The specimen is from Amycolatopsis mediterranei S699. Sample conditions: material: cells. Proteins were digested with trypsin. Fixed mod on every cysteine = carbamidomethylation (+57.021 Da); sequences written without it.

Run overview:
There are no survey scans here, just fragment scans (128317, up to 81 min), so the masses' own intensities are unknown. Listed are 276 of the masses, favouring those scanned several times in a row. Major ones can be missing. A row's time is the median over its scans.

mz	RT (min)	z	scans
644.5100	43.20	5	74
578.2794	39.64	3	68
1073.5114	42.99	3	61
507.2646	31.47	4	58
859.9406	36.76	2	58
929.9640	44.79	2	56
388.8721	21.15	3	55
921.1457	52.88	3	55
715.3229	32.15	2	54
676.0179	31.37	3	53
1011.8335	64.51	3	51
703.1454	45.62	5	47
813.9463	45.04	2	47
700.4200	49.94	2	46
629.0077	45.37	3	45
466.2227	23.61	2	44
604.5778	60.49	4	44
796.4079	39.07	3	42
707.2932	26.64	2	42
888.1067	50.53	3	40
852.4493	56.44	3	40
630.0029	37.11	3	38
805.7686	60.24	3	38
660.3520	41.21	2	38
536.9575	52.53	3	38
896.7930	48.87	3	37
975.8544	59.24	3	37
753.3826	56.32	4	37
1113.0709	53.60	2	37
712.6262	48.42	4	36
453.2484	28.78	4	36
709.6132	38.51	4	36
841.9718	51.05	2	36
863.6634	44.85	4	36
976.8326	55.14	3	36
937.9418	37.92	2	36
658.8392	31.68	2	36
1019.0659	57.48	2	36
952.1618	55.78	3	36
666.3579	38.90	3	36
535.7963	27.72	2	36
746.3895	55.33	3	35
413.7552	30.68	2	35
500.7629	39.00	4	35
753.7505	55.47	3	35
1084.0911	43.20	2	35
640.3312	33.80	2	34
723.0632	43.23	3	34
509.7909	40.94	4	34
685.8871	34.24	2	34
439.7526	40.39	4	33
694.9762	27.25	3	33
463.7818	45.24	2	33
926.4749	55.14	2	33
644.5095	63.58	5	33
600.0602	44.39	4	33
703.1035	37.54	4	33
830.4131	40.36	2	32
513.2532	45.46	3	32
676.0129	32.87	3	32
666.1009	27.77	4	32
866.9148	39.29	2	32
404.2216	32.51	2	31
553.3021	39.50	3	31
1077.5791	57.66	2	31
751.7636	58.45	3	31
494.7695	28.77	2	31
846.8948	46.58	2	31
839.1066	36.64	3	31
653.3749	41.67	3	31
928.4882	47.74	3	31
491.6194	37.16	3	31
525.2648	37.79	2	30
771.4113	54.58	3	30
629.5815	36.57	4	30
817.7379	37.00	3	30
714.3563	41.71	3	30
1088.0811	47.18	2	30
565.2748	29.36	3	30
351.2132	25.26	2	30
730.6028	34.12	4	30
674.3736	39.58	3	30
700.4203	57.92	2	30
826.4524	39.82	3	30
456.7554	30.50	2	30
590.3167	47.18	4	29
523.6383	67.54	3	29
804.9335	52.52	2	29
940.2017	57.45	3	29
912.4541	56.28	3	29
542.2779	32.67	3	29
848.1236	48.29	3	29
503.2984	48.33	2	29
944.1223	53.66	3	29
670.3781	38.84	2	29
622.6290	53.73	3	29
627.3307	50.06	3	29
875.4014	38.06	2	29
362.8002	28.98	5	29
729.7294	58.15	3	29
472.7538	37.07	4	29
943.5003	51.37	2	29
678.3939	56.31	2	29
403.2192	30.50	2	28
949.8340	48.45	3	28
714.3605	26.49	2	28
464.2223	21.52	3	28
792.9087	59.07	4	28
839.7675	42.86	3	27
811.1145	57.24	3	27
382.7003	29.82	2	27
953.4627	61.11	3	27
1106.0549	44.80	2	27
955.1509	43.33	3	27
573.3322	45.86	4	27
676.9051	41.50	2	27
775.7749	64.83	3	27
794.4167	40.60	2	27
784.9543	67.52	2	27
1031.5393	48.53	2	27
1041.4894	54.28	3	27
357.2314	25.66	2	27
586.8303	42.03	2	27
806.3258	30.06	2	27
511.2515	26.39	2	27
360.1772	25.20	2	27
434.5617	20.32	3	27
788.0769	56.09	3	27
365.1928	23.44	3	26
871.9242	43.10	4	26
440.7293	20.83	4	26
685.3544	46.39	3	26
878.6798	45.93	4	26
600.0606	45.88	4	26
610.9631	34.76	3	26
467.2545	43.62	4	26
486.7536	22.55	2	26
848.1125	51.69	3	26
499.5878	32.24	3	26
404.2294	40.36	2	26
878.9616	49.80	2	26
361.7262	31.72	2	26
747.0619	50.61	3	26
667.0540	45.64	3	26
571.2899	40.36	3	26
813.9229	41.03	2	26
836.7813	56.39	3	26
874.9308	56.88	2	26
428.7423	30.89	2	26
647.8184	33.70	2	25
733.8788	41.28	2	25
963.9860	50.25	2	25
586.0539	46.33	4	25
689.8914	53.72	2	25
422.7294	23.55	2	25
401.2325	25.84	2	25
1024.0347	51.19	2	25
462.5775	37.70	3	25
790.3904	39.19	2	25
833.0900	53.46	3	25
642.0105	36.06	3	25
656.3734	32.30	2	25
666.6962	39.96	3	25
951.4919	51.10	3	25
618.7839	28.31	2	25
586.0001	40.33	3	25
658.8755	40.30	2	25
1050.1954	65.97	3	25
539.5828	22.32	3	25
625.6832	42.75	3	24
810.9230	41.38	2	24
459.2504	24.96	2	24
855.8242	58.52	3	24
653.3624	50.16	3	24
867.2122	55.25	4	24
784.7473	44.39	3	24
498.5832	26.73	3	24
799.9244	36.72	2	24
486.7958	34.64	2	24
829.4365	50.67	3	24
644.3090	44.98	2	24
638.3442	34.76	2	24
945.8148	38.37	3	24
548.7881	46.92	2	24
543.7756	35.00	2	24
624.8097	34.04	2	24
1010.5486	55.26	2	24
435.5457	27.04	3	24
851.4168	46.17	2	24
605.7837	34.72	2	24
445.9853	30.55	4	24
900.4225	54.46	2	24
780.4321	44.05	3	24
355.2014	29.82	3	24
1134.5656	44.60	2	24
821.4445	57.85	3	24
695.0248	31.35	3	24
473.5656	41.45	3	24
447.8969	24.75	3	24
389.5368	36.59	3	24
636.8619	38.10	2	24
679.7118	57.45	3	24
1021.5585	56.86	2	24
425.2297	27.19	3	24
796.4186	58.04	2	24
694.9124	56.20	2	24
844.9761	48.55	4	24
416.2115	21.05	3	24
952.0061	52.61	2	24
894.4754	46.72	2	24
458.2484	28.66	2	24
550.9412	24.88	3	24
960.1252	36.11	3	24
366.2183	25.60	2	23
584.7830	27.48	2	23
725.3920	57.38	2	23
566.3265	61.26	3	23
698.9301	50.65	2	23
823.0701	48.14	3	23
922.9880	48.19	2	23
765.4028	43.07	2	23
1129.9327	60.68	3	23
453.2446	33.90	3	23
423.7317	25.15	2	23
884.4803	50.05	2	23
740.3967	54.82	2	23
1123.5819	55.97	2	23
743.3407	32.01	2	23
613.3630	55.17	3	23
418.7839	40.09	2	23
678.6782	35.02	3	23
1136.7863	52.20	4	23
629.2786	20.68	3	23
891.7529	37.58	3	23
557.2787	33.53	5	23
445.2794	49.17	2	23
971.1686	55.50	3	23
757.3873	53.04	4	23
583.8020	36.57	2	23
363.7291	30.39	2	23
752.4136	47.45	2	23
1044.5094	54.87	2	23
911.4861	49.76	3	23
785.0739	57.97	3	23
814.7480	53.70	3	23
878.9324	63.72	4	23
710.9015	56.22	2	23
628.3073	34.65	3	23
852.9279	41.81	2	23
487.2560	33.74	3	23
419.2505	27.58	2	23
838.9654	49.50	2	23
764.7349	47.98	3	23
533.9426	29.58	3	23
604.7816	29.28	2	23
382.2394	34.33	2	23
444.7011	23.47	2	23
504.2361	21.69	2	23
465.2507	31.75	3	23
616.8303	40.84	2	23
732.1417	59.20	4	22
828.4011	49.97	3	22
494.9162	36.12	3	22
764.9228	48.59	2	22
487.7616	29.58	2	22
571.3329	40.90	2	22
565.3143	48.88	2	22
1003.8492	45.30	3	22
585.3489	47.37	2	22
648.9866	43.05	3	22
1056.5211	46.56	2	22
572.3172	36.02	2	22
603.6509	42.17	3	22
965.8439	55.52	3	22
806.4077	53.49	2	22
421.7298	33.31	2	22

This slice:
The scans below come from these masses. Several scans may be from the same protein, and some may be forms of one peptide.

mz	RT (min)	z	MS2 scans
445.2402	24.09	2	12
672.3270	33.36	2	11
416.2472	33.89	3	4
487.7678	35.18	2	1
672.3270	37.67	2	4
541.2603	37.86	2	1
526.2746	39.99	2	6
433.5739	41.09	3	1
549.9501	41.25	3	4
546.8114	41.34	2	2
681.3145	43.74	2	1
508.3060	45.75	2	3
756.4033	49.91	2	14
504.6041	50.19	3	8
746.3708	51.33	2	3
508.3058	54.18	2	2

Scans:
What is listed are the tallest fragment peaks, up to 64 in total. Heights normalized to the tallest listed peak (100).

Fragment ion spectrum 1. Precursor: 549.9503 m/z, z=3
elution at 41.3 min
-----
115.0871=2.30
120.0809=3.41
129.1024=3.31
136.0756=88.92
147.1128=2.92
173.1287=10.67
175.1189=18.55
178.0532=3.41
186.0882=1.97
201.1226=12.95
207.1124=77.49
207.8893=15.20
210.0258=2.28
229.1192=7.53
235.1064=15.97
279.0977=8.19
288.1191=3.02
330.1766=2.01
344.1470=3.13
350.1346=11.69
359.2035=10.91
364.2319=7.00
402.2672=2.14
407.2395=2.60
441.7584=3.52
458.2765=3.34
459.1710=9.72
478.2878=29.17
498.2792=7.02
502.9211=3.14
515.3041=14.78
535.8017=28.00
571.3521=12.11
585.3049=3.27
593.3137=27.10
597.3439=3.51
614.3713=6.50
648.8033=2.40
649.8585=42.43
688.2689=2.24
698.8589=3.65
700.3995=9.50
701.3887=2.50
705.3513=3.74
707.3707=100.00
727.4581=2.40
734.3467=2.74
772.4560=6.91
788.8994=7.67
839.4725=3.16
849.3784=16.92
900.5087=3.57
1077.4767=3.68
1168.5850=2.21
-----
Best match: AYDLDDVEIVPSRR (confidence 99%)
Protein: Inosine 5-monophosphate dehydrogenase (RAM_03950, A0A9R0NRF6)
Matched peaks: immonium Y (136.0756) | y1 (175.1189) | internal DL-28 (201.1226) | a2 (207.1124) | internal DL (229.1192) | b2 (235.1064) | internal YD (279.0977) | internal DLD (344.1470) | b3 (350.1346) | y6(2+) (364.2319) | internal DLDD (459.1710) | y8(2+) (478.2878) | y4-17 (498.2792) | y4 (515.3041) | y9(2+) (535.8017) | y10(2+) (593.3137) | y5-17 (597.3439) | y5 (614.3713) | y11(2+) (649.8585) | y12-17(2+) (698.8589) | y12(2+) (707.3707) | y6 (727.4581) | y13(2+) (788.8994) | y7-17 (839.4725) | y10-17 (1168.5850)

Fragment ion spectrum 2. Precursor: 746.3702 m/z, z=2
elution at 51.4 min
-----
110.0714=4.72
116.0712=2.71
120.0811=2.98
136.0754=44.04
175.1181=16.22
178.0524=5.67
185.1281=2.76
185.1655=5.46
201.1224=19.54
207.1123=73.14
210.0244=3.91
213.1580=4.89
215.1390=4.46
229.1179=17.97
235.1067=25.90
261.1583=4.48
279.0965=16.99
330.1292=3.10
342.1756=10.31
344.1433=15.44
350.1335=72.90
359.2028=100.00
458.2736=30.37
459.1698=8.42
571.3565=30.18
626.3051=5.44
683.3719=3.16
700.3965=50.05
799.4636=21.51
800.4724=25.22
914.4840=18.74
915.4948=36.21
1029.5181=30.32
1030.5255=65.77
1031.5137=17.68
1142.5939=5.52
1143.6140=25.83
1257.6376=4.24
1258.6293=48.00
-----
Relative to scan 1, the neutral mass is about 156.10 Da lighter. Recurring here: that scan's b2, b3 and y1. Moved by the same mass: scan 1's y4 to 359.2028 (y3 here), y5 to 458.2736 (y4 here), y6 to 571.3565 (y5 here).
Best match: AYDLDDVEIVPSR (confidence 99%)
Protein: Inosine 5-monophosphate dehydrogenase (RAM_03950, A0A9R0NRF6)
Matched peaks: immonium Y (136.0754) | y1 (175.1181) | internal IV-28 (185.1655) | internal DL-28 (201.1224) | a2 (207.1123) | internal IV (213.1580) | internal DL (229.1179) | b2 (235.1067) | internal YD (279.0965) | internal DDV (330.1292) | y3-17 (342.1756) | internal DLD (344.1433) | b3 (350.1335) | y3 (359.2028) | y4 (458.2736) | internal DLDD (459.1698) | y5 (571.3565) | y6-17 (683.3719) | y6 (700.3965) | y7 (799.4636) | y8 (914.4840) | y9 (1029.5181) | y10 (1142.5939) | y11 (1257.6376)

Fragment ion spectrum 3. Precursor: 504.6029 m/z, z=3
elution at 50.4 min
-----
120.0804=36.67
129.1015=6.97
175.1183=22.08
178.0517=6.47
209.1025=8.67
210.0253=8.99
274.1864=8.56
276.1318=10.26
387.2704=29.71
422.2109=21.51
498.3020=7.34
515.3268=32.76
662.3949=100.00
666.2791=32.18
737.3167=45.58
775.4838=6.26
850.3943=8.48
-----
Best match: HANVEDAIFQLVR (confidence 99%)
Protein: Inosine 5-monophosphate dehydrogenase (RAM_03950, A0A9R0NRF6)
Matched peaks: immonium F (120.0804) | y1 (175.1183) | b2 (209.1025) | y2 (274.1864) | b5(2+) (276.1318) | y3 (387.2704) | b4 (422.2109) | y4-17 (498.3020) | y4 (515.3268) | y5 (662.3949) | b6 (666.2791) | b7 (737.3167) | y6 (775.4838) | b8 (850.3943)

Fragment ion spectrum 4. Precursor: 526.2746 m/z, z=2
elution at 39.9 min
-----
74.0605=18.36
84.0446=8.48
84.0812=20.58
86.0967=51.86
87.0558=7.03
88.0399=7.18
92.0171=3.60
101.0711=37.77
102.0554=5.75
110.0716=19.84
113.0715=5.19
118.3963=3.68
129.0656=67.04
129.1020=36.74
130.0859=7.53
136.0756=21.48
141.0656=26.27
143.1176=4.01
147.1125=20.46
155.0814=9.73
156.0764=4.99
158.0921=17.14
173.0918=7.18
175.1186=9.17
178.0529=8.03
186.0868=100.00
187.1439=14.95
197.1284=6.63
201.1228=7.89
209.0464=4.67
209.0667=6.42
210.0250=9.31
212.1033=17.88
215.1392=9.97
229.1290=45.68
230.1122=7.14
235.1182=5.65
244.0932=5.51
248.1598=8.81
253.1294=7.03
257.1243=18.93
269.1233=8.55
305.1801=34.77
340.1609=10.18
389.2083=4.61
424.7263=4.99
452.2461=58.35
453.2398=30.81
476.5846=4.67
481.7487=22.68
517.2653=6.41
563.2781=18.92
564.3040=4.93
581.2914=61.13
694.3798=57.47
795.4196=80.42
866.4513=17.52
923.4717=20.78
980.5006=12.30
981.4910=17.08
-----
Best match: AGGATLEFGTK (confidence 99%)
Protein: FAD-dependent oxidoreductase (RAM_27735, A0A9R0UAN8)
Matched peaks: immonium T (74.0605) | immonium E-18 (84.0446) | immonium K-17 (84.0812) | immonium L/I (86.0967) | a2 (101.0711) | immonium E (102.0554) | b2 (129.0656) | y1-18 (129.1020) | y1-17 (130.0859) | y1 (147.1125) | internal AT-18 (155.0814) | a3 (158.0921) | internal AT (173.0918) | b3 (186.0868) | internal TL-28 (187.1439) | internal TL-18 (197.1284) | internal GAT-18 (212.1033) | internal TL (215.1392) | a4 (229.1290) | internal GAT (230.1122) | y2 (248.1598) | b4 (257.1243) | y3 (305.1801) | b5-18 (340.1609) | y7-18(2+) (389.2083) | y8-18(2+) (424.7263) | y4 (452.2461) | b6-18 (453.2398) | y10-18(2+) (481.7487) | prec-18(2+) (517.2653) | y5-18 (563.2781) | y5 (581.2914) | y6 (694.3798) | y7 (795.4196) | y8 (866.4513) | y9 (923.4717) | y10 (980.5006)

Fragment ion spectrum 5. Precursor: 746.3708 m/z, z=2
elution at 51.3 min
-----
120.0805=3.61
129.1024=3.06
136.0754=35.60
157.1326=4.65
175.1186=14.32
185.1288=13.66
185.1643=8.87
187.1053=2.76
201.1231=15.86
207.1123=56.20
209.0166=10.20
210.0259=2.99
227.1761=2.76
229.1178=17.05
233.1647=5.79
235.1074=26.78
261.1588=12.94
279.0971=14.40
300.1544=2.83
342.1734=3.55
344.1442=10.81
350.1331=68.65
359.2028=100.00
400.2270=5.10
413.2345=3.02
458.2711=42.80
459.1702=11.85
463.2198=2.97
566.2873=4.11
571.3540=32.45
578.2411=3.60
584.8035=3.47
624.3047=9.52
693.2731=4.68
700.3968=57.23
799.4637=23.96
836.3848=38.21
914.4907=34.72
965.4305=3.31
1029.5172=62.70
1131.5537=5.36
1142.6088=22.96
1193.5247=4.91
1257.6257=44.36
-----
Same precursor as scan 2 and at about the same time. The peaks in common include scan 2's y4, y5, y6, y7, y8, y9, y10 and y11.
Best match: AYDLDDVEIVPSR (confidence 99%)
Protein: Inosine 5-monophosphate dehydrogenase (RAM_03950, A0A9R0NRF6)
Matched peaks: immonium Y (136.0754) | y1 (175.1186) | internal DL-28 (201.1231) | a2 (207.1123) | internal DL (229.1178) | b2 (235.1074) | internal YD (279.0971) | y3-17 (342.1734) | internal DLD (344.1442) | b3 (350.1331) | y3 (359.2028) | y4 (458.2711) | internal DLDD (459.1702) | b4 (463.2198) | y5 (571.3540) | b5 (578.2411) | b6 (693.2731) | y6 (700.3968) | y7 (799.4637) | y8 (914.4907) | y9 (1029.5172) | y10 (1142.6088) | y11 (1257.6257)

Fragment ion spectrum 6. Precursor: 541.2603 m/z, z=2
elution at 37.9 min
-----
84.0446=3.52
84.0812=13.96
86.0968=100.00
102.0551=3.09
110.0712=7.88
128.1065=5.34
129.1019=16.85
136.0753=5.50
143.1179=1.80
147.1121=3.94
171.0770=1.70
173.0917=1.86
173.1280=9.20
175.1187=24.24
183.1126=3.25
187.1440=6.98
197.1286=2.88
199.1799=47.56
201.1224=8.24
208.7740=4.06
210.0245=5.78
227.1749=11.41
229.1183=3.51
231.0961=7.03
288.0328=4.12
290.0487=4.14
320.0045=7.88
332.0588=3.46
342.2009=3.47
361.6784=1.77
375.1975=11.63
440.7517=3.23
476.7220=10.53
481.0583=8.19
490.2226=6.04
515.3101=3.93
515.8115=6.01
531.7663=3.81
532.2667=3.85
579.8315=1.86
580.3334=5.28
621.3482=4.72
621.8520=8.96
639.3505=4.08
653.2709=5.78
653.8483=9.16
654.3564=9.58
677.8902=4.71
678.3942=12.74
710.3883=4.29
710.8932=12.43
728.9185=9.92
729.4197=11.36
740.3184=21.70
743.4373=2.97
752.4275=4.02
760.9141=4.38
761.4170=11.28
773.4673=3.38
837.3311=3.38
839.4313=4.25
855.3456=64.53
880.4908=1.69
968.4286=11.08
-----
Best match: LLDSYDAER (confidence 99%)
Protein: FAD-dependent oxidoreductase (RAM_27735, A0A9R0UAN8)
Matched peaks: immonium E-18 (84.0446) | immonium L/I (86.0968) | immonium E (102.0551) | immonium Y (136.0753) | y1 (175.1187) | a2 (199.1799) | internal LD-28 (201.1224) | b2 (227.1749) | internal LD (229.1183) | b3 (342.2009) | y3 (375.1975) | y4 (490.2226) | y6 (740.3184) | y7-18 (837.3311) | y7 (855.3456) | y8 (968.4286)

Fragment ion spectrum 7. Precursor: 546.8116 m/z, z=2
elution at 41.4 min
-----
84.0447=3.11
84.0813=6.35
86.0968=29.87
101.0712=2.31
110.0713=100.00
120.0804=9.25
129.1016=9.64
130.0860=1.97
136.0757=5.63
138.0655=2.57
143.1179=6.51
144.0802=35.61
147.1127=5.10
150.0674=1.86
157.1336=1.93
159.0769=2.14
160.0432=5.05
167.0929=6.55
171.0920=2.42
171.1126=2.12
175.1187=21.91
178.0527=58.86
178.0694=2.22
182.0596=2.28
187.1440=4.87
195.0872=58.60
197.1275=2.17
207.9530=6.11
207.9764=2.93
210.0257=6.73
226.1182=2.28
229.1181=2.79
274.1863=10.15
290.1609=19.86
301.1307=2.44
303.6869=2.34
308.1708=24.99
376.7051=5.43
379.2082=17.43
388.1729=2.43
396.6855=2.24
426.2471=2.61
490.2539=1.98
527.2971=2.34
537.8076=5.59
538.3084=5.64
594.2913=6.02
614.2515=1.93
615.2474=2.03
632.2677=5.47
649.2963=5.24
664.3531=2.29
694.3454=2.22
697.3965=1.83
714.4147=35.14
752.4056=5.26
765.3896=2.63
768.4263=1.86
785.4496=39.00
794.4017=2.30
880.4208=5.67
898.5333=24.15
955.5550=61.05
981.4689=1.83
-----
Best match: HGIAPTLVER (confidence 99%)
Protein: FAD-dependent oxidoreductase (RAM_27735, A0A9R0UAN8)
Matched peaks: immonium E-18 (84.0447) | immonium L/I (86.0968) | immonium H (110.0713) | internal GI-28 (143.1179) | a2 (167.0929) | internal GI (171.1126) | y1 (175.1187) | b2 (195.0872) | internal VE (229.1181) | b3-18 (290.1609) | b3 (308.1708) | b4 (379.2082) | prec-18(2+) (537.8076) | prec-18(2+) M+1 (538.3084) | y6 (714.4147) | y7-17 (768.4263) | y7 (785.4496) | y8 (898.5333) | y9 (955.5550)

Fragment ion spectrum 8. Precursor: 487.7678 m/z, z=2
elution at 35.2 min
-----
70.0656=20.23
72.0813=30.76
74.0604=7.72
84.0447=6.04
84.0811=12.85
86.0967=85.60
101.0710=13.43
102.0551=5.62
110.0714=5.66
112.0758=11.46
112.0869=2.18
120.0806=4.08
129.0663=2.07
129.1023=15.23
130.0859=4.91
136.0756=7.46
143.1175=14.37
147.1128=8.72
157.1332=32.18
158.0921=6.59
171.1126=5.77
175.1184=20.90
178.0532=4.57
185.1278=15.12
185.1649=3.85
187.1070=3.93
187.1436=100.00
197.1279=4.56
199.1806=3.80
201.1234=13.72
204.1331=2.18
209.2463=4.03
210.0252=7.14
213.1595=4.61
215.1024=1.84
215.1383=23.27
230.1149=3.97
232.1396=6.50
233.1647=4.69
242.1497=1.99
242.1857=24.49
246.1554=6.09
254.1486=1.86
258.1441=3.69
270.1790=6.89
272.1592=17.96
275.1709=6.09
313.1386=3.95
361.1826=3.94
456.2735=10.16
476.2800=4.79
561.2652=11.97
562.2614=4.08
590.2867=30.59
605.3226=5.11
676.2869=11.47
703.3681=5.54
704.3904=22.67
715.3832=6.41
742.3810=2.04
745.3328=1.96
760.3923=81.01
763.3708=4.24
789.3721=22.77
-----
Best match: TLGITQEGR (confidence 99%)
Protein: FAD-dependent oxidoreductase (RAM_27735, A0A9R0UAN8)
Matched peaks: a1 (74.0604) | immonium E-18 (84.0447) | immonium L/I (86.0967) | immonium Q (101.0710) | immonium E (102.0551) | immonium R-17 (112.0869) | internal LG-28 (143.1175) | y1-17 (158.0921) | internal LG (171.1126) | y1 (175.1184) | a2 (187.1436) | b2-18 (197.1279) | b2 (215.1383) | internal TQ (230.1149) | y2 (232.1396) | b3-18 (254.1486) | b3 (272.1592) | y3 (361.1826) | y5 (590.2867) | y6 (703.3681) | y7-18 (742.3810) | y7 (760.3923)

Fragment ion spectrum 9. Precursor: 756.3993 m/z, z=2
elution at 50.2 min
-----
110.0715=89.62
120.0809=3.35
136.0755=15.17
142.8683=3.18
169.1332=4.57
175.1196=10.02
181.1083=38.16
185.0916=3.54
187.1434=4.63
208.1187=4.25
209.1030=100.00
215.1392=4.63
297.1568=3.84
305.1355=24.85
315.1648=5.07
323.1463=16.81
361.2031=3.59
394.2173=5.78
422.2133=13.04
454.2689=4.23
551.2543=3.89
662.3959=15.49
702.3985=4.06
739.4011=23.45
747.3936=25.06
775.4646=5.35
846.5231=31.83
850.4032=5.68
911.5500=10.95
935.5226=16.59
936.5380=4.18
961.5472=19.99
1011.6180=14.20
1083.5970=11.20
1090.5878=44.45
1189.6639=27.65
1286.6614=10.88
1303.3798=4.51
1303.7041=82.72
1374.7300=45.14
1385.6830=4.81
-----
The same neutral mass as scan 3, in a different charge state and at about the same time. The peaks in common include that scan's b2, b4, b8, y1 and y5.
Best match: HANVEDAIFQLVR (confidence 99%)
Protein: Inosine 5-monophosphate dehydrogenase (RAM_03950, A0A9R0NRF6)
Matched peaks: immonium H (110.0715) | immonium F (120.0809) | y1 (175.1196) | a2 (181.1083) | b2 (209.1030) | b3-18 (305.1355) | b3 (323.1463) | a4 (394.2173) | b4 (422.2133) | b5 (551.2543) | y5 (662.3959) | prec-18(2+) (747.3936) | y7 (846.5231) | b8 (850.4032) | y8 (961.5472) | y9 (1090.5878) | y10 (1189.6639) | y11-17 (1286.6614) | y11 (1303.7041) | y12 (1374.7300)

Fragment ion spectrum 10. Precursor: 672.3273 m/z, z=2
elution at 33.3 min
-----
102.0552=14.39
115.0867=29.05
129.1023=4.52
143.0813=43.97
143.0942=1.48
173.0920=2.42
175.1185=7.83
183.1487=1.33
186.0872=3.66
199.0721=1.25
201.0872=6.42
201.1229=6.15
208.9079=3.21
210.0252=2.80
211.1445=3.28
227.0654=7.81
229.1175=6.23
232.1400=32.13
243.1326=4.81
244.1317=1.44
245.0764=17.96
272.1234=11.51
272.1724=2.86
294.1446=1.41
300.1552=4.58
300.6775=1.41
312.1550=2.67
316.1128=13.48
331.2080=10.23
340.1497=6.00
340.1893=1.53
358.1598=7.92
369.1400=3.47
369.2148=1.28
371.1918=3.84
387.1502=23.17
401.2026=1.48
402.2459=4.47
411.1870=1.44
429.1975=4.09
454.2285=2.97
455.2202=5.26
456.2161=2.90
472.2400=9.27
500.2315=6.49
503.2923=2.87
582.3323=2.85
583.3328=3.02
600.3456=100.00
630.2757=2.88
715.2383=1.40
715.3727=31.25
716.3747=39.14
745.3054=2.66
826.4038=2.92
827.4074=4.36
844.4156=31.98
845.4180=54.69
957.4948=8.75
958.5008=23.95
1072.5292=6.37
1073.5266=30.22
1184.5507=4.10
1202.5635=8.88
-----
Best match: AAEDLEDPTAVGR (confidence 99%)
Protein: Inosine 5-monophosphate dehydrogenase (RAM_03950, A0A9R0NRF6)
Matched peaks: immonium E (102.0552) | a2 (115.0867) | b2 (143.0813) | internal TA (173.0920) | y1 (175.1185) | internal AE (201.0872) | internal DL-28 (201.1229) | internal ED-18 (227.0654) | internal DL (229.1175) | y2 (232.1400) | internal LE (243.1326) | a3 (244.1317) | internal ED (245.0764) | b3 (272.1234) | y6(2+) (300.6775) | internal AED (316.1128) | y3 (331.2080) | internal EDL-18 (340.1497) | internal EDL (358.1598) | b4-18 (369.1400) | internal PTAV (369.2148) | b4 (387.1502) | y4 (402.2459) | internal AEDL (429.1975) | a5 (472.2400) | b5 (500.2315) | y5 (503.2923) | y6-18 (582.3323) | y6 (600.3456) | y7 (715.3727) | y8-18 (826.4038) | y8 (844.4156) | y9 (957.4948) | y10 (1072.5292) | y11-17 (1184.5507)

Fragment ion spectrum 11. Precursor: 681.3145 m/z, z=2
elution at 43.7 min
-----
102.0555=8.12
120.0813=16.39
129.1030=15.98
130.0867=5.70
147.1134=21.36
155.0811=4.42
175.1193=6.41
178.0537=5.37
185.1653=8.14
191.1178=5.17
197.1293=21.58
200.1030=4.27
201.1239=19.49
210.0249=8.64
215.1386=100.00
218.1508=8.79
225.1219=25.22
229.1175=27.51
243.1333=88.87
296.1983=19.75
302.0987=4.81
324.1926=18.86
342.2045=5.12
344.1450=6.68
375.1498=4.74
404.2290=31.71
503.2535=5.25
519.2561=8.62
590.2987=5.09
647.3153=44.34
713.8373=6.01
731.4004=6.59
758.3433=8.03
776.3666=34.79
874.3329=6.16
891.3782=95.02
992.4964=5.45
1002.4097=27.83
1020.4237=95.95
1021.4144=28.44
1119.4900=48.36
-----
Best match: ELVEDEGADWAK (confidence 99%)
Protein: FAD-dependent oxidoreductase (RAM_27735, A0A9R0UAN8)
Matched peaks: a1 (102.0555) | y1-18 (129.1030) | y1-17 (130.0867) | y1 (147.1134) | y2-17 (201.1239) | a2 (215.1386) | y2 (218.1508) | b2-18 (225.1219) | internal VE (229.1175) | b2 (243.1333) | internal DEG (302.0987) | b3-18 (324.1926) | b3 (342.2045) | internal VED (344.1450) | y3 (404.2290) | y4 (519.2561) | y5 (590.2987) | y6 (647.3153) | y7-18 (758.3433) | y7 (776.3666) | y8 (891.3782) | y9-18 (1002.4097) | y9 (1020.4237) | y10 (1119.4900)

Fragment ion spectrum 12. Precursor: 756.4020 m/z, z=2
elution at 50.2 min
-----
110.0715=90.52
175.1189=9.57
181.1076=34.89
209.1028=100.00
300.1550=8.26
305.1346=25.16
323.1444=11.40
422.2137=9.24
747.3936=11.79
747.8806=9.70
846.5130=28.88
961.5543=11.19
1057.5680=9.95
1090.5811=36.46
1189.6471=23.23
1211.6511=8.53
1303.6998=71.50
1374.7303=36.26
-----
Same neutral mass as scan 3, in a different charge state and at about the same time. The peaks in common include that scan's b2, b4 and y1.
Best match: HANVEDAIFQLVR (confidence 99%)
Protein: Inosine 5-monophosphate dehydrogenase (RAM_03950, A0A9R0NRF6)
Matched peaks: immonium H (110.0715) | y1 (175.1189) | a2 (181.1076) | b2 (209.1028) | internal DAI (300.1550) | b3-18 (305.1346) | b3 (323.1444) | b4 (422.2137) | prec-18(2+) (747.3936) | prec-17(2+) (747.8806) | y7 (846.5130) | y8 (961.5543) | y9 (1090.5811) | y10 (1189.6471) | y11 (1303.6998) | y12 (1374.7303)

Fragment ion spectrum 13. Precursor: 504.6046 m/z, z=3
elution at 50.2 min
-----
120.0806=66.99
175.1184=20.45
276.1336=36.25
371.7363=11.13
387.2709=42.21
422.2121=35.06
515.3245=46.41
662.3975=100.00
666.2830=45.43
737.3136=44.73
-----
Same precursor as scan 3 and at about the same time. Shared peaks include scan 3's b4, b5(2+), b6, b7, y1, y3, y4 and y5.
Best match: HANVEDAIFQLVR (confidence 99%)
Protein: Inosine 5-monophosphate dehydrogenase (RAM_03950, A0A9R0NRF6)
Matched peaks: immonium F (120.0806) | y1 (175.1184) | b5(2+) (276.1336) | y3 (387.2709) | b4 (422.2121) | y4 (515.3245) | y5 (662.3975) | b6 (666.2830) | b7 (737.3136)

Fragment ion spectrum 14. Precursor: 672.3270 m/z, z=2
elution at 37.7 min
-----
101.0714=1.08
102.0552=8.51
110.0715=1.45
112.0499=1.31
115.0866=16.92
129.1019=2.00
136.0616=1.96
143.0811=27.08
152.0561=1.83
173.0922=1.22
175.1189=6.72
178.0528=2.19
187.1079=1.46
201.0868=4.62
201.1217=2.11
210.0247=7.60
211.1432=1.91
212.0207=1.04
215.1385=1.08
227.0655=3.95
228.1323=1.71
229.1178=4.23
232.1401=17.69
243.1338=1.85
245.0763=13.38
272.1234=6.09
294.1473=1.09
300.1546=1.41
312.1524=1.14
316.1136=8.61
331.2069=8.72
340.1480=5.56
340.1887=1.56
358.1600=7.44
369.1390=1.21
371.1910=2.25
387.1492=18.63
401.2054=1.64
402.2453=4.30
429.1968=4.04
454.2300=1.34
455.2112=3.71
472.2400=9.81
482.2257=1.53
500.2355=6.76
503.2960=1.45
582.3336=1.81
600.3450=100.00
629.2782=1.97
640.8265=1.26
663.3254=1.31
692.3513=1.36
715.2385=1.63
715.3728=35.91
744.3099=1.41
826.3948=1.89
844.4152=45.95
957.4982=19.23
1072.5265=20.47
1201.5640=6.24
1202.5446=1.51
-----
The same precursor as scan 10, but 4 min later. The peaks in common include that scan's y3, y4, y5, y6, y7, y8, y9 and y10.
Best match: AAEDLEDPTAVGR (confidence 99%)
Protein: Inosine 5-monophosphate dehydrogenase (RAM_03950, A0A9R0NRF6)
Matched peaks: immonium E (102.0552) | a2 (115.0866) | b2 (143.0811) | internal TA (173.0922) | y1 (175.1189) | internal AE (201.0868) | internal DL-28 (201.1217) | internal LE-28 (215.1385) | internal ED-18 (227.0655) | internal AVG (228.1323) | internal DL (229.1178) | y2 (232.1401) | internal LE (243.1338) | internal ED (245.0763) | b3 (272.1234) | internal AED (316.1136) | y3 (331.2069) | internal EDL-18 (340.1480) | internal EDL (358.1600) | b4-18 (369.1390) | b4 (387.1492) | y4 (402.2453) | internal AEDL (429.1968) | internal LEDP (455.2112) | a5 (472.2400) | b5-18 (482.2257) | b5 (500.2355) | y5 (503.2960) | y6-18 (582.3336) | y6 (600.3450) | b6 (629.2782) | prec-18(2+) (663.3254) | y7 (715.3728) | b7 (744.3099) | y8 (844.4152) | y9 (957.4982) | y10 (1072.5265) | y11 (1201.5640)

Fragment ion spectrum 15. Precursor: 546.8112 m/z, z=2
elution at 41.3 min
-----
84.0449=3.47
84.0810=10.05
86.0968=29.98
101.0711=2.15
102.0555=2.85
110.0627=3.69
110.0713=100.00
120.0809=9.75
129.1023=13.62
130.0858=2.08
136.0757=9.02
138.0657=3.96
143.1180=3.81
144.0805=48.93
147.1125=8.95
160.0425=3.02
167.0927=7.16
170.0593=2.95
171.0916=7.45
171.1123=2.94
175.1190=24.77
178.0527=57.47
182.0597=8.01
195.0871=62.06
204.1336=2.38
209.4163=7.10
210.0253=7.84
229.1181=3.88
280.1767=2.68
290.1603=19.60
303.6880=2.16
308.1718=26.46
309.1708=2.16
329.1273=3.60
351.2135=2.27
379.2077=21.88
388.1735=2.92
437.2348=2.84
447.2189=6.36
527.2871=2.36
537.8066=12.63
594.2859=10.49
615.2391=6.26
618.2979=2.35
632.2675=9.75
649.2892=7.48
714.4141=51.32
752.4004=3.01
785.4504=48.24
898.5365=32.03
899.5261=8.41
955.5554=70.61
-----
The same precursor as scan 7 and at about the same time. Shared peaks include scan 7's b2, b3, b4, y1, y6, y7, y8 and y9.
Best match: HGIAPTLVER (confidence 99%)
Protein: FAD-dependent oxidoreductase (RAM_27735, A0A9R0UAN8)
Matched peaks: immonium E-18 (84.0449) | immonium L/I (86.0968) | immonium E (102.0555) | immonium H (110.0713) | internal GI-28 (143.1180) | a2 (167.0927) | internal GI (171.1123) | y1 (175.1190) | b2 (195.0871) | internal VE (229.1181) | a3 (280.1767) | b3-18 (290.1603) | b3 (308.1718) | a4 (351.2135) | b4 (379.2077) | prec-18(2+) (537.8066) | y6 (714.4141) | y7 (785.4504) | y8 (898.5365) | y9 (955.5554)

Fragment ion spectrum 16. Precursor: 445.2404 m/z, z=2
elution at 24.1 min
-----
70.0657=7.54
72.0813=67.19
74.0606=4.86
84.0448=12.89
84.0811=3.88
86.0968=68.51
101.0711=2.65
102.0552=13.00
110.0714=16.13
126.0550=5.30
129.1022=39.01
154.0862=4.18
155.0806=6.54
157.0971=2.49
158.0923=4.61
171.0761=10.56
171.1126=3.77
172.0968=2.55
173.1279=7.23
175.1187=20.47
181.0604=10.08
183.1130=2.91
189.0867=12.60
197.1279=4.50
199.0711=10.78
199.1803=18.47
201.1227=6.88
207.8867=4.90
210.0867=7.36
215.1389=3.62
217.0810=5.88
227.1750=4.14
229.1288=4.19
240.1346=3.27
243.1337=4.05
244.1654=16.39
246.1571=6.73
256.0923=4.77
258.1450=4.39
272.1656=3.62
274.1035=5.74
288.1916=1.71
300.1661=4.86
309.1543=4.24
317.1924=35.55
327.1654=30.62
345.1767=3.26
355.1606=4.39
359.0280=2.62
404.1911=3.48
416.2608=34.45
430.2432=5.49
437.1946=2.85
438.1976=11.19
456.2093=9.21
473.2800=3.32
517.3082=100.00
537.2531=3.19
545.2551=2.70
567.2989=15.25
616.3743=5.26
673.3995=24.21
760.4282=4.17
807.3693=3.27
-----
Best match: ESGVTVAAR (confidence 99%)
Protein: Inosine 5-monophosphate dehydrogenase (RAM_03950, A0A9R0NRF6)
Matched peaks: immonium V (72.0813) | immonium T (74.0606) | immonium E-18 (84.0448) | a1 (102.0552) | internal GV-28 (129.1022) | internal GV (157.0971) | y1-17 (158.0923) | internal VA (171.1126) | internal VT-28 (173.1279) | y1 (175.1187) | internal VT-18 (183.1130) | a2 (189.0867) | b2-18 (199.0711) | internal VT (201.1227) | b2 (217.0810) | y2-17 (229.1288) | internal GVT-18 (240.1346) | y2 (246.1571) | b3-18 (256.0923) | internal GVT (258.1450) | b3 (274.1035) | y3-17 (300.1661) | y3 (317.1924) | internal SGVT (345.1767) | b4-18 (355.1606) | y4 (416.2608) | b5-18 (456.2093) | y5 (517.3082) | y6 (616.3743) | y7 (673.3995) | y8 (760.4282)

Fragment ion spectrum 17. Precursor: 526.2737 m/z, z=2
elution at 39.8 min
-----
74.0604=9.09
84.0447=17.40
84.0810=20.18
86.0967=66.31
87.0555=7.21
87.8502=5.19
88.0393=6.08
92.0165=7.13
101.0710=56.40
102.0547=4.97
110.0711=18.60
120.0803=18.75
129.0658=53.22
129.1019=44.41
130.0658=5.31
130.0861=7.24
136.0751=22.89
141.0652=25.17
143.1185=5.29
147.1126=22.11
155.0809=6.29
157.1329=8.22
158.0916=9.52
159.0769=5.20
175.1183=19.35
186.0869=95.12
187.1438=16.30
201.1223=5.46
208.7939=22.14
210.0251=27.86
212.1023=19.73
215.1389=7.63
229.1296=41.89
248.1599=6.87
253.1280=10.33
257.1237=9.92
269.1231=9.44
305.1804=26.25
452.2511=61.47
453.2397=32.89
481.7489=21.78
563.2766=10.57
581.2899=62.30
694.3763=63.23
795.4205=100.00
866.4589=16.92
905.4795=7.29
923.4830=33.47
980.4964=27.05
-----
The same precursor as scan 4 and at about the same time. Recurring here: that scan's y3, y4, y5, y6, y7, y8, y9 and y10.
Best match: AGGATLEFGTK (confidence 99%)
Protein: FAD-dependent oxidoreductase (RAM_27735, A0A9R0UAN8)
Matched peaks: immonium T (74.0604) | immonium E-18 (84.0447) | immonium K-17 (84.0810) | immonium L/I (86.0967) | a2 (101.0710) | immonium E (102.0547) | immonium F (120.0803) | b2 (129.0658) | y1-18 (129.1019) | y1-17 (130.0861) | internal GT-18 (141.0652) | y1 (147.1126) | a3 (158.0916) | internal GT (159.0769) | b3 (186.0869) | internal TL-28 (187.1438) | internal TL (215.1389) | a4 (229.1296) | y2 (248.1599) | b4 (257.1237) | y3 (305.1804) | y4 (452.2511) | b6-18 (453.2397) | y10-18(2+) (481.7489) | y5-18 (563.2766) | y5 (581.2899) | y6 (694.3763) | y7 (795.4205) | y8 (866.4589) | y9-18 (905.4795) | y9 (923.4830) | y10 (980.4964)

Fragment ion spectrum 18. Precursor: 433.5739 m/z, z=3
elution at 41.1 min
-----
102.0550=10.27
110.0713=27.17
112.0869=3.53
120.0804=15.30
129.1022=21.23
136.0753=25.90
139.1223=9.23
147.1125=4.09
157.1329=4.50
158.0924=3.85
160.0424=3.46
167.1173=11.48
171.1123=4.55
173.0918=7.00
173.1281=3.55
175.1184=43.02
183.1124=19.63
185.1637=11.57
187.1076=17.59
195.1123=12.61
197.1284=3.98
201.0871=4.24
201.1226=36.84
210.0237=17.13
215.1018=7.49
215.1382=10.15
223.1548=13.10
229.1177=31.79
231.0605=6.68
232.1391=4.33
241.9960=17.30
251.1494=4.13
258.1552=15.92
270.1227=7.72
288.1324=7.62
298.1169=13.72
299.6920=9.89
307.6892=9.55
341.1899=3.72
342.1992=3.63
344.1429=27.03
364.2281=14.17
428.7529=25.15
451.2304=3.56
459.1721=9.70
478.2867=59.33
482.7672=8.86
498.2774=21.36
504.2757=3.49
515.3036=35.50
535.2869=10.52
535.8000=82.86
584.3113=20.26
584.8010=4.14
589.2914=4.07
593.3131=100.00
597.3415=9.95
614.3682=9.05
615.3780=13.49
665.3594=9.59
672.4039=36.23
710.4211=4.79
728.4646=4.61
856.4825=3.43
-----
Relative to scan 1, this peptide measures about 349.13 Da lighter. The peaks in common include scan 1's y1, y4, y5, y6(2+), y8(2+), y9(2+) and y10(2+).
Best match: LDDVEIVPSRR (confidence 99%)
Protein: Inosine 5-monophosphate dehydrogenase (RAM_03950, A0A9R0NRF6)
Matched peaks: immonium E (102.0550) | immonium R-17 (112.0869) | y1-17 (158.0924) | y1 (175.1184) | internal DV-28 (187.1076) | internal VP (197.1284) | a2 (201.1226) | internal DV (215.1018) | b2 (229.1177) | internal DD (231.0605) | y4(2+) (258.1552) | y5(2+) (307.6892) | internal PSR (341.1899) | internal VEI (342.1992) | b3 (344.1429) | y6(2+) (364.2281) | y7(2+) (428.7529) | internal DDVE (459.1721) | y8(2+) (478.2867) | y4-17 (498.2774) | y4 (515.3036) | y9(2+) (535.8000) | y10-18(2+) (584.3113) | y10-17(2+) (584.8010) | y10(2+) (593.3131) | y5-17 (597.3415) | y5 (614.3682)

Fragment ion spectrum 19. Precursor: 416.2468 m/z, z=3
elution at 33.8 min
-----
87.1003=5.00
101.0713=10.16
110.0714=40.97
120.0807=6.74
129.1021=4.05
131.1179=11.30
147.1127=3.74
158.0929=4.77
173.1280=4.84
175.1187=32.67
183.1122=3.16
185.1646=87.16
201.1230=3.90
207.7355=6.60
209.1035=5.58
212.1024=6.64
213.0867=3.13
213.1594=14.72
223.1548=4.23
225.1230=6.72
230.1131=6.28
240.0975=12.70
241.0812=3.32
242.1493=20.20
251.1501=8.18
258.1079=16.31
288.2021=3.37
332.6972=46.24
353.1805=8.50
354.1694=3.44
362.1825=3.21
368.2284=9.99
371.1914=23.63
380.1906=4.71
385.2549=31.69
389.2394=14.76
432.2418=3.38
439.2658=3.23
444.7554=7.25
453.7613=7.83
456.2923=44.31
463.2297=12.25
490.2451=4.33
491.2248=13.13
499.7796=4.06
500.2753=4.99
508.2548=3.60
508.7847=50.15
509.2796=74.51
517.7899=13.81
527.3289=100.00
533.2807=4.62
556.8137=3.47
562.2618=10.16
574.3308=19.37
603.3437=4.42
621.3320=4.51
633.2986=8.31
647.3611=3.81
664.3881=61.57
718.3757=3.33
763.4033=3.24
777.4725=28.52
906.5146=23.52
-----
Best match: VLQELHAAPIR (confidence 99%)
Protein: Inosine 5-monophosphate dehydrogenase (RAM_03950, A0A9R0NRF6)
Matched peaks: immonium Q (101.0713) | immonium H (110.0714) | y1-17 (158.0929) | y1 (175.1187) | a2 (185.1646) | internal HA (209.1035) | b2 (213.1594) | internal LH-28 (223.1548) | internal QE-28 (230.1131) | internal QE-18 (240.0975) | internal LQ (242.1493) | internal LH (251.1501) | internal QE (258.1079) | y2 (288.2021) | y6(2+) (332.6972) | internal LQE-18 (353.1805) | internal ELH-18 (362.1825) | y3-17 (368.2284) | internal LQE (371.1914) | internal ELH (380.1906) | y3 (385.2549) | y7(2+) (389.2394) | y4-17 (439.2658) | y8-18(2+) (444.7554) | y8(2+) (453.7613) | y4 (456.2923) | y9-18(2+) (508.7847) | y9-17(2+) (509.2796) | y9(2+) (517.7899) | y5 (527.3289) | y10(2+) (574.3308) | y6-17 (647.3611) | y6 (664.3881) | y7 (777.4725) | y8 (906.5146)

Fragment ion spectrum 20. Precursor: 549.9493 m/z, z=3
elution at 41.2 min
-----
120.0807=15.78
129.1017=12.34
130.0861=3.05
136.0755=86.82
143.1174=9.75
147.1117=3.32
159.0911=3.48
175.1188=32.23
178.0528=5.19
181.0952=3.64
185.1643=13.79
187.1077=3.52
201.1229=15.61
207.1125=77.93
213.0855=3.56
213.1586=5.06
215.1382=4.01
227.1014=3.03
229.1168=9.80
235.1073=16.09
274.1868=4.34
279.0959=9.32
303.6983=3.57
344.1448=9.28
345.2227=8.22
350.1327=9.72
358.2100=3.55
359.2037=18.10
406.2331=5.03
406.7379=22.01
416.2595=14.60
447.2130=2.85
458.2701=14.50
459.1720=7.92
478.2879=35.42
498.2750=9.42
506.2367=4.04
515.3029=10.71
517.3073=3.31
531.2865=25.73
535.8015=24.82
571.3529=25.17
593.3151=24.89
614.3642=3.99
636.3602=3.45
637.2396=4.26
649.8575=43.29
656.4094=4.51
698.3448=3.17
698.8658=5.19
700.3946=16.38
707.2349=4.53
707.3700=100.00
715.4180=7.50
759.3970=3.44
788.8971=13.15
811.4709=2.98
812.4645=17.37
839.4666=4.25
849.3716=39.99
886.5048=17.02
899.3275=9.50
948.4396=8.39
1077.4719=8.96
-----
The same precursor as scan 1 and at about the same time. Shared peaks include that scan's y1, y4, y8(2+), y9(2+), y10(2+), y11(2+), y12(2+) and y13(2+).
Best match: AYDLDDVEIVPSRR (confidence 99%)
Protein: Inosine 5-monophosphate dehydrogenase (RAM_03950, A0A9R0NRF6)
Matched peaks: immonium Y (136.0755) | y1 (175.1188) | internal IV-28 (185.1643) | internal DL-28 (201.1229) | a2 (207.1125) | internal IV (213.1586) | internal DL (229.1168) | b2 (235.1073) | internal YD (279.0959) | internal DLD (344.1448) | b3 (350.1327) | internal DLDD (459.1720) | y8(2+) (478.2879) | y4-17 (498.2750) | y4 (515.3029) | y9(2+) (535.8015) | y10(2+) (593.3151) | y11(2+) (649.8575) | y12(2+) (707.3700) | y13(2+) (788.8971) | y7-17 (839.4666)

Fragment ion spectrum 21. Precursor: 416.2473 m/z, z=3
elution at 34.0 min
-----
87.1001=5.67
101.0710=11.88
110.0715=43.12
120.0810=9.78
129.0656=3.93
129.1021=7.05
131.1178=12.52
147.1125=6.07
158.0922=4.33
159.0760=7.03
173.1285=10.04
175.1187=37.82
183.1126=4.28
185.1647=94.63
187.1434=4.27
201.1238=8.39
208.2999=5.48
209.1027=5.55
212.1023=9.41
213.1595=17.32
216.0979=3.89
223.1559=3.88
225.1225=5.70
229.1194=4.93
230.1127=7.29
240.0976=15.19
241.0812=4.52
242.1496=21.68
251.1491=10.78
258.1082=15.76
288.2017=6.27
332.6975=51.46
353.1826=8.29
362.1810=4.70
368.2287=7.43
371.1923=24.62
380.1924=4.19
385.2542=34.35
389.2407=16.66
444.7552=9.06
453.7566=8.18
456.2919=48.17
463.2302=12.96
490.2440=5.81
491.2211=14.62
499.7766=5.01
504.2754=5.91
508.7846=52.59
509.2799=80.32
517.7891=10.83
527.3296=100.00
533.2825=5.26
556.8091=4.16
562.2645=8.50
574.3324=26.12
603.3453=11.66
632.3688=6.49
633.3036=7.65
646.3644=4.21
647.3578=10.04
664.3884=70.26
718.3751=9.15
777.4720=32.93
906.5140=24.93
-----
Same precursor as scan 19 and at about the same time. The peaks in common include scan 19's y6, y6(2+), y7, y7(2+), y8, y8(2+), y9(2+) and y10(2+).
Best match: VLQELHAAPIR (confidence 99%)
Protein: Inosine 5-monophosphate dehydrogenase (RAM_03950, A0A9R0NRF6)
Matched peaks: immonium Q (101.0710) | immonium H (110.0715) | y1-17 (158.0922) | y1 (175.1187) | a2 (185.1647) | internal HA (209.1027) | b2 (213.1595) | internal LH-28 (223.1559) | internal QE-28 (230.1127) | internal QE-18 (240.0976) | internal LQ (242.1496) | internal LH (251.1491) | internal QE (258.1082) | y2 (288.2017) | y6(2+) (332.6975) | internal LQE-18 (353.1826) | internal ELH-18 (362.1810) | y3-17 (368.2287) | internal LQE (371.1923) | internal ELH (380.1924) | y3 (385.2542) | y7(2+) (389.2407) | y8-18(2+) (444.7552) | y8(2+) (453.7566) | y4 (456.2919) | y9-18(2+) (508.7846) | y9-17(2+) (509.2799) | y9(2+) (517.7891) | y5 (527.3296) | y10(2+) (574.3324) | y6-17 (647.3578) | y6 (664.3884) | y7 (777.4720) | y8 (906.5140)

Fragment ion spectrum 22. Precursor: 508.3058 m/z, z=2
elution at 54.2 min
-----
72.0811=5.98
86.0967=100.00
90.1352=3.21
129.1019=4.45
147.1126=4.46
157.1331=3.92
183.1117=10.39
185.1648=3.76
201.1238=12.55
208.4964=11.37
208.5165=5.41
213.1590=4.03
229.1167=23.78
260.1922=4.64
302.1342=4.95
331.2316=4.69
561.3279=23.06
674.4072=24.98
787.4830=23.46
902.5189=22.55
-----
Best match: LDLLTEAIK (confidence 99%)
Protein: Inosine 5-monophosphate dehydrogenase (RAM_03950, A0A9R0NRF6)
Matched peaks: immonium L/I (86.0967) | y1-18 (129.1019) | y1 (147.1126) | a2 (201.1238) | b2 (229.1167) | y2 (260.1922) | internal TEA (302.1342) | y3 (331.2316) | y5 (561.3279) | y6 (674.4072) | y7 (787.4830) | y8 (902.5189)

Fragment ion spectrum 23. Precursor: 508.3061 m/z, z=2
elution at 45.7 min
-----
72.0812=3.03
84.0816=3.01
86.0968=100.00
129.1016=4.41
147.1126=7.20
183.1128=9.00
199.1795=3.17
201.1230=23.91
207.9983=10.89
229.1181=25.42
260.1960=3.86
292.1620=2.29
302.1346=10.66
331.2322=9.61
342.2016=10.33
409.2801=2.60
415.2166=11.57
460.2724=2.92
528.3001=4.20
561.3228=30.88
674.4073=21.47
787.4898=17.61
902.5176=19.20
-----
Same precursor as scan 22, but 8 min earlier. The peaks in common include that scan's b2, y1, y2, y3, y5, y6, y7 and y8.
Best match: LDLLTEAIK (confidence 99%)
Protein: Inosine 5-monophosphate dehydrogenase (RAM_03950, A0A9R0NRF6)
Matched peaks: immonium K-17 (84.0816) | immonium L/I (86.0968) | y1-18 (129.1016) | y1 (147.1126) | a2 (201.1230) | b2 (229.1181) | y2 (260.1960) | internal TEA (302.1346) | y3 (331.2322) | b3 (342.2016) | internal LTEA (415.2166) | y4 (460.2724) | y5 (561.3228) | y6 (674.4073) | y7 (787.4898) | y8 (902.5176)

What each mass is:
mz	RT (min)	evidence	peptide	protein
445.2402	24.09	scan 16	ESGVTVAAR	Inosine 5-monophosphate dehydrogenase (A0A9R0NRF6)
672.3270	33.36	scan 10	AAEDLEDPTAVGR	Inosine 5-monophosphate dehydrogenase (A0A9R0NRF6)
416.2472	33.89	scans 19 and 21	VLQELHAAPIR	Inosine 5-monophosphate dehydrogenase (A0A9R0NRF6)
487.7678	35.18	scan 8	TLGITQEGR	FAD-dependent oxidoreductase (A0A9R0UAN8)
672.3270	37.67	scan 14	AAEDLEDPTAVGR	Inosine 5-monophosphate dehydrogenase (A0A9R0NRF6)
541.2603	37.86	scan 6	LLDSYDAER	FAD-dependent oxidoreductase (A0A9R0UAN8)
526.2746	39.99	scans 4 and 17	AGGATLEFGTK	FAD-dependent oxidoreductase (A0A9R0UAN8)
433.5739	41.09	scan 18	LDDVEIVPSRR	Inosine 5-monophosphate dehydrogenase (A0A9R0NRF6)
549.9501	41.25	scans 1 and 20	AYDLDDVEIVPSRR	Inosine 5-monophosphate dehydrogenase (A0A9R0NRF6)
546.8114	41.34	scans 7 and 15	HGIAPTLVER	FAD-dependent oxidoreductase (A0A9R0UAN8)
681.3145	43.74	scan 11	ELVEDEGADWAK	FAD-dependent oxidoreductase (A0A9R0UAN8)
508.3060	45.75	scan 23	LDLLTEAIK	Inosine 5-monophosphate dehydrogenase (A0A9R0NRF6)
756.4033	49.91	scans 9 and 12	HANVEDAIFQLVR	Inosine 5-monophosphate dehydrogenase (A0A9R0NRF6)
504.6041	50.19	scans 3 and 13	HANVEDAIFQLVR	Inosine 5-monophosphate dehydrogenase (A0A9R0NRF6)
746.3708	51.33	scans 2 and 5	AYDLDDVEIVPSR	Inosine 5-monophosphate dehydrogenase (A0A9R0NRF6)
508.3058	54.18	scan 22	LDLLTEAIK	Inosine 5-monophosphate dehydrogenase (A0A9R0NRF6)

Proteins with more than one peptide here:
- Scans 1, 2, 3, 5, 9, 10, 12, 13, 14, 16, 18, 19, 20, 21, 22 and 23: 8 peptides of Inosine 5-monophosphate dehydrogenase (RAM_03950, A0A9R0NRF6). These scans cover residues 16-29, 86-131 and 135-143 of its 377 residues.
- Scans 4, 6, 7, 8, 11, 15 and 17: 5 peptides of FAD-dependent oxidoreductase (RAM_27735, A0A9R0UAN8). These scans cover residues 27-36, 130-140, 184-192, 343-351 and 479-490 of its 531 residues.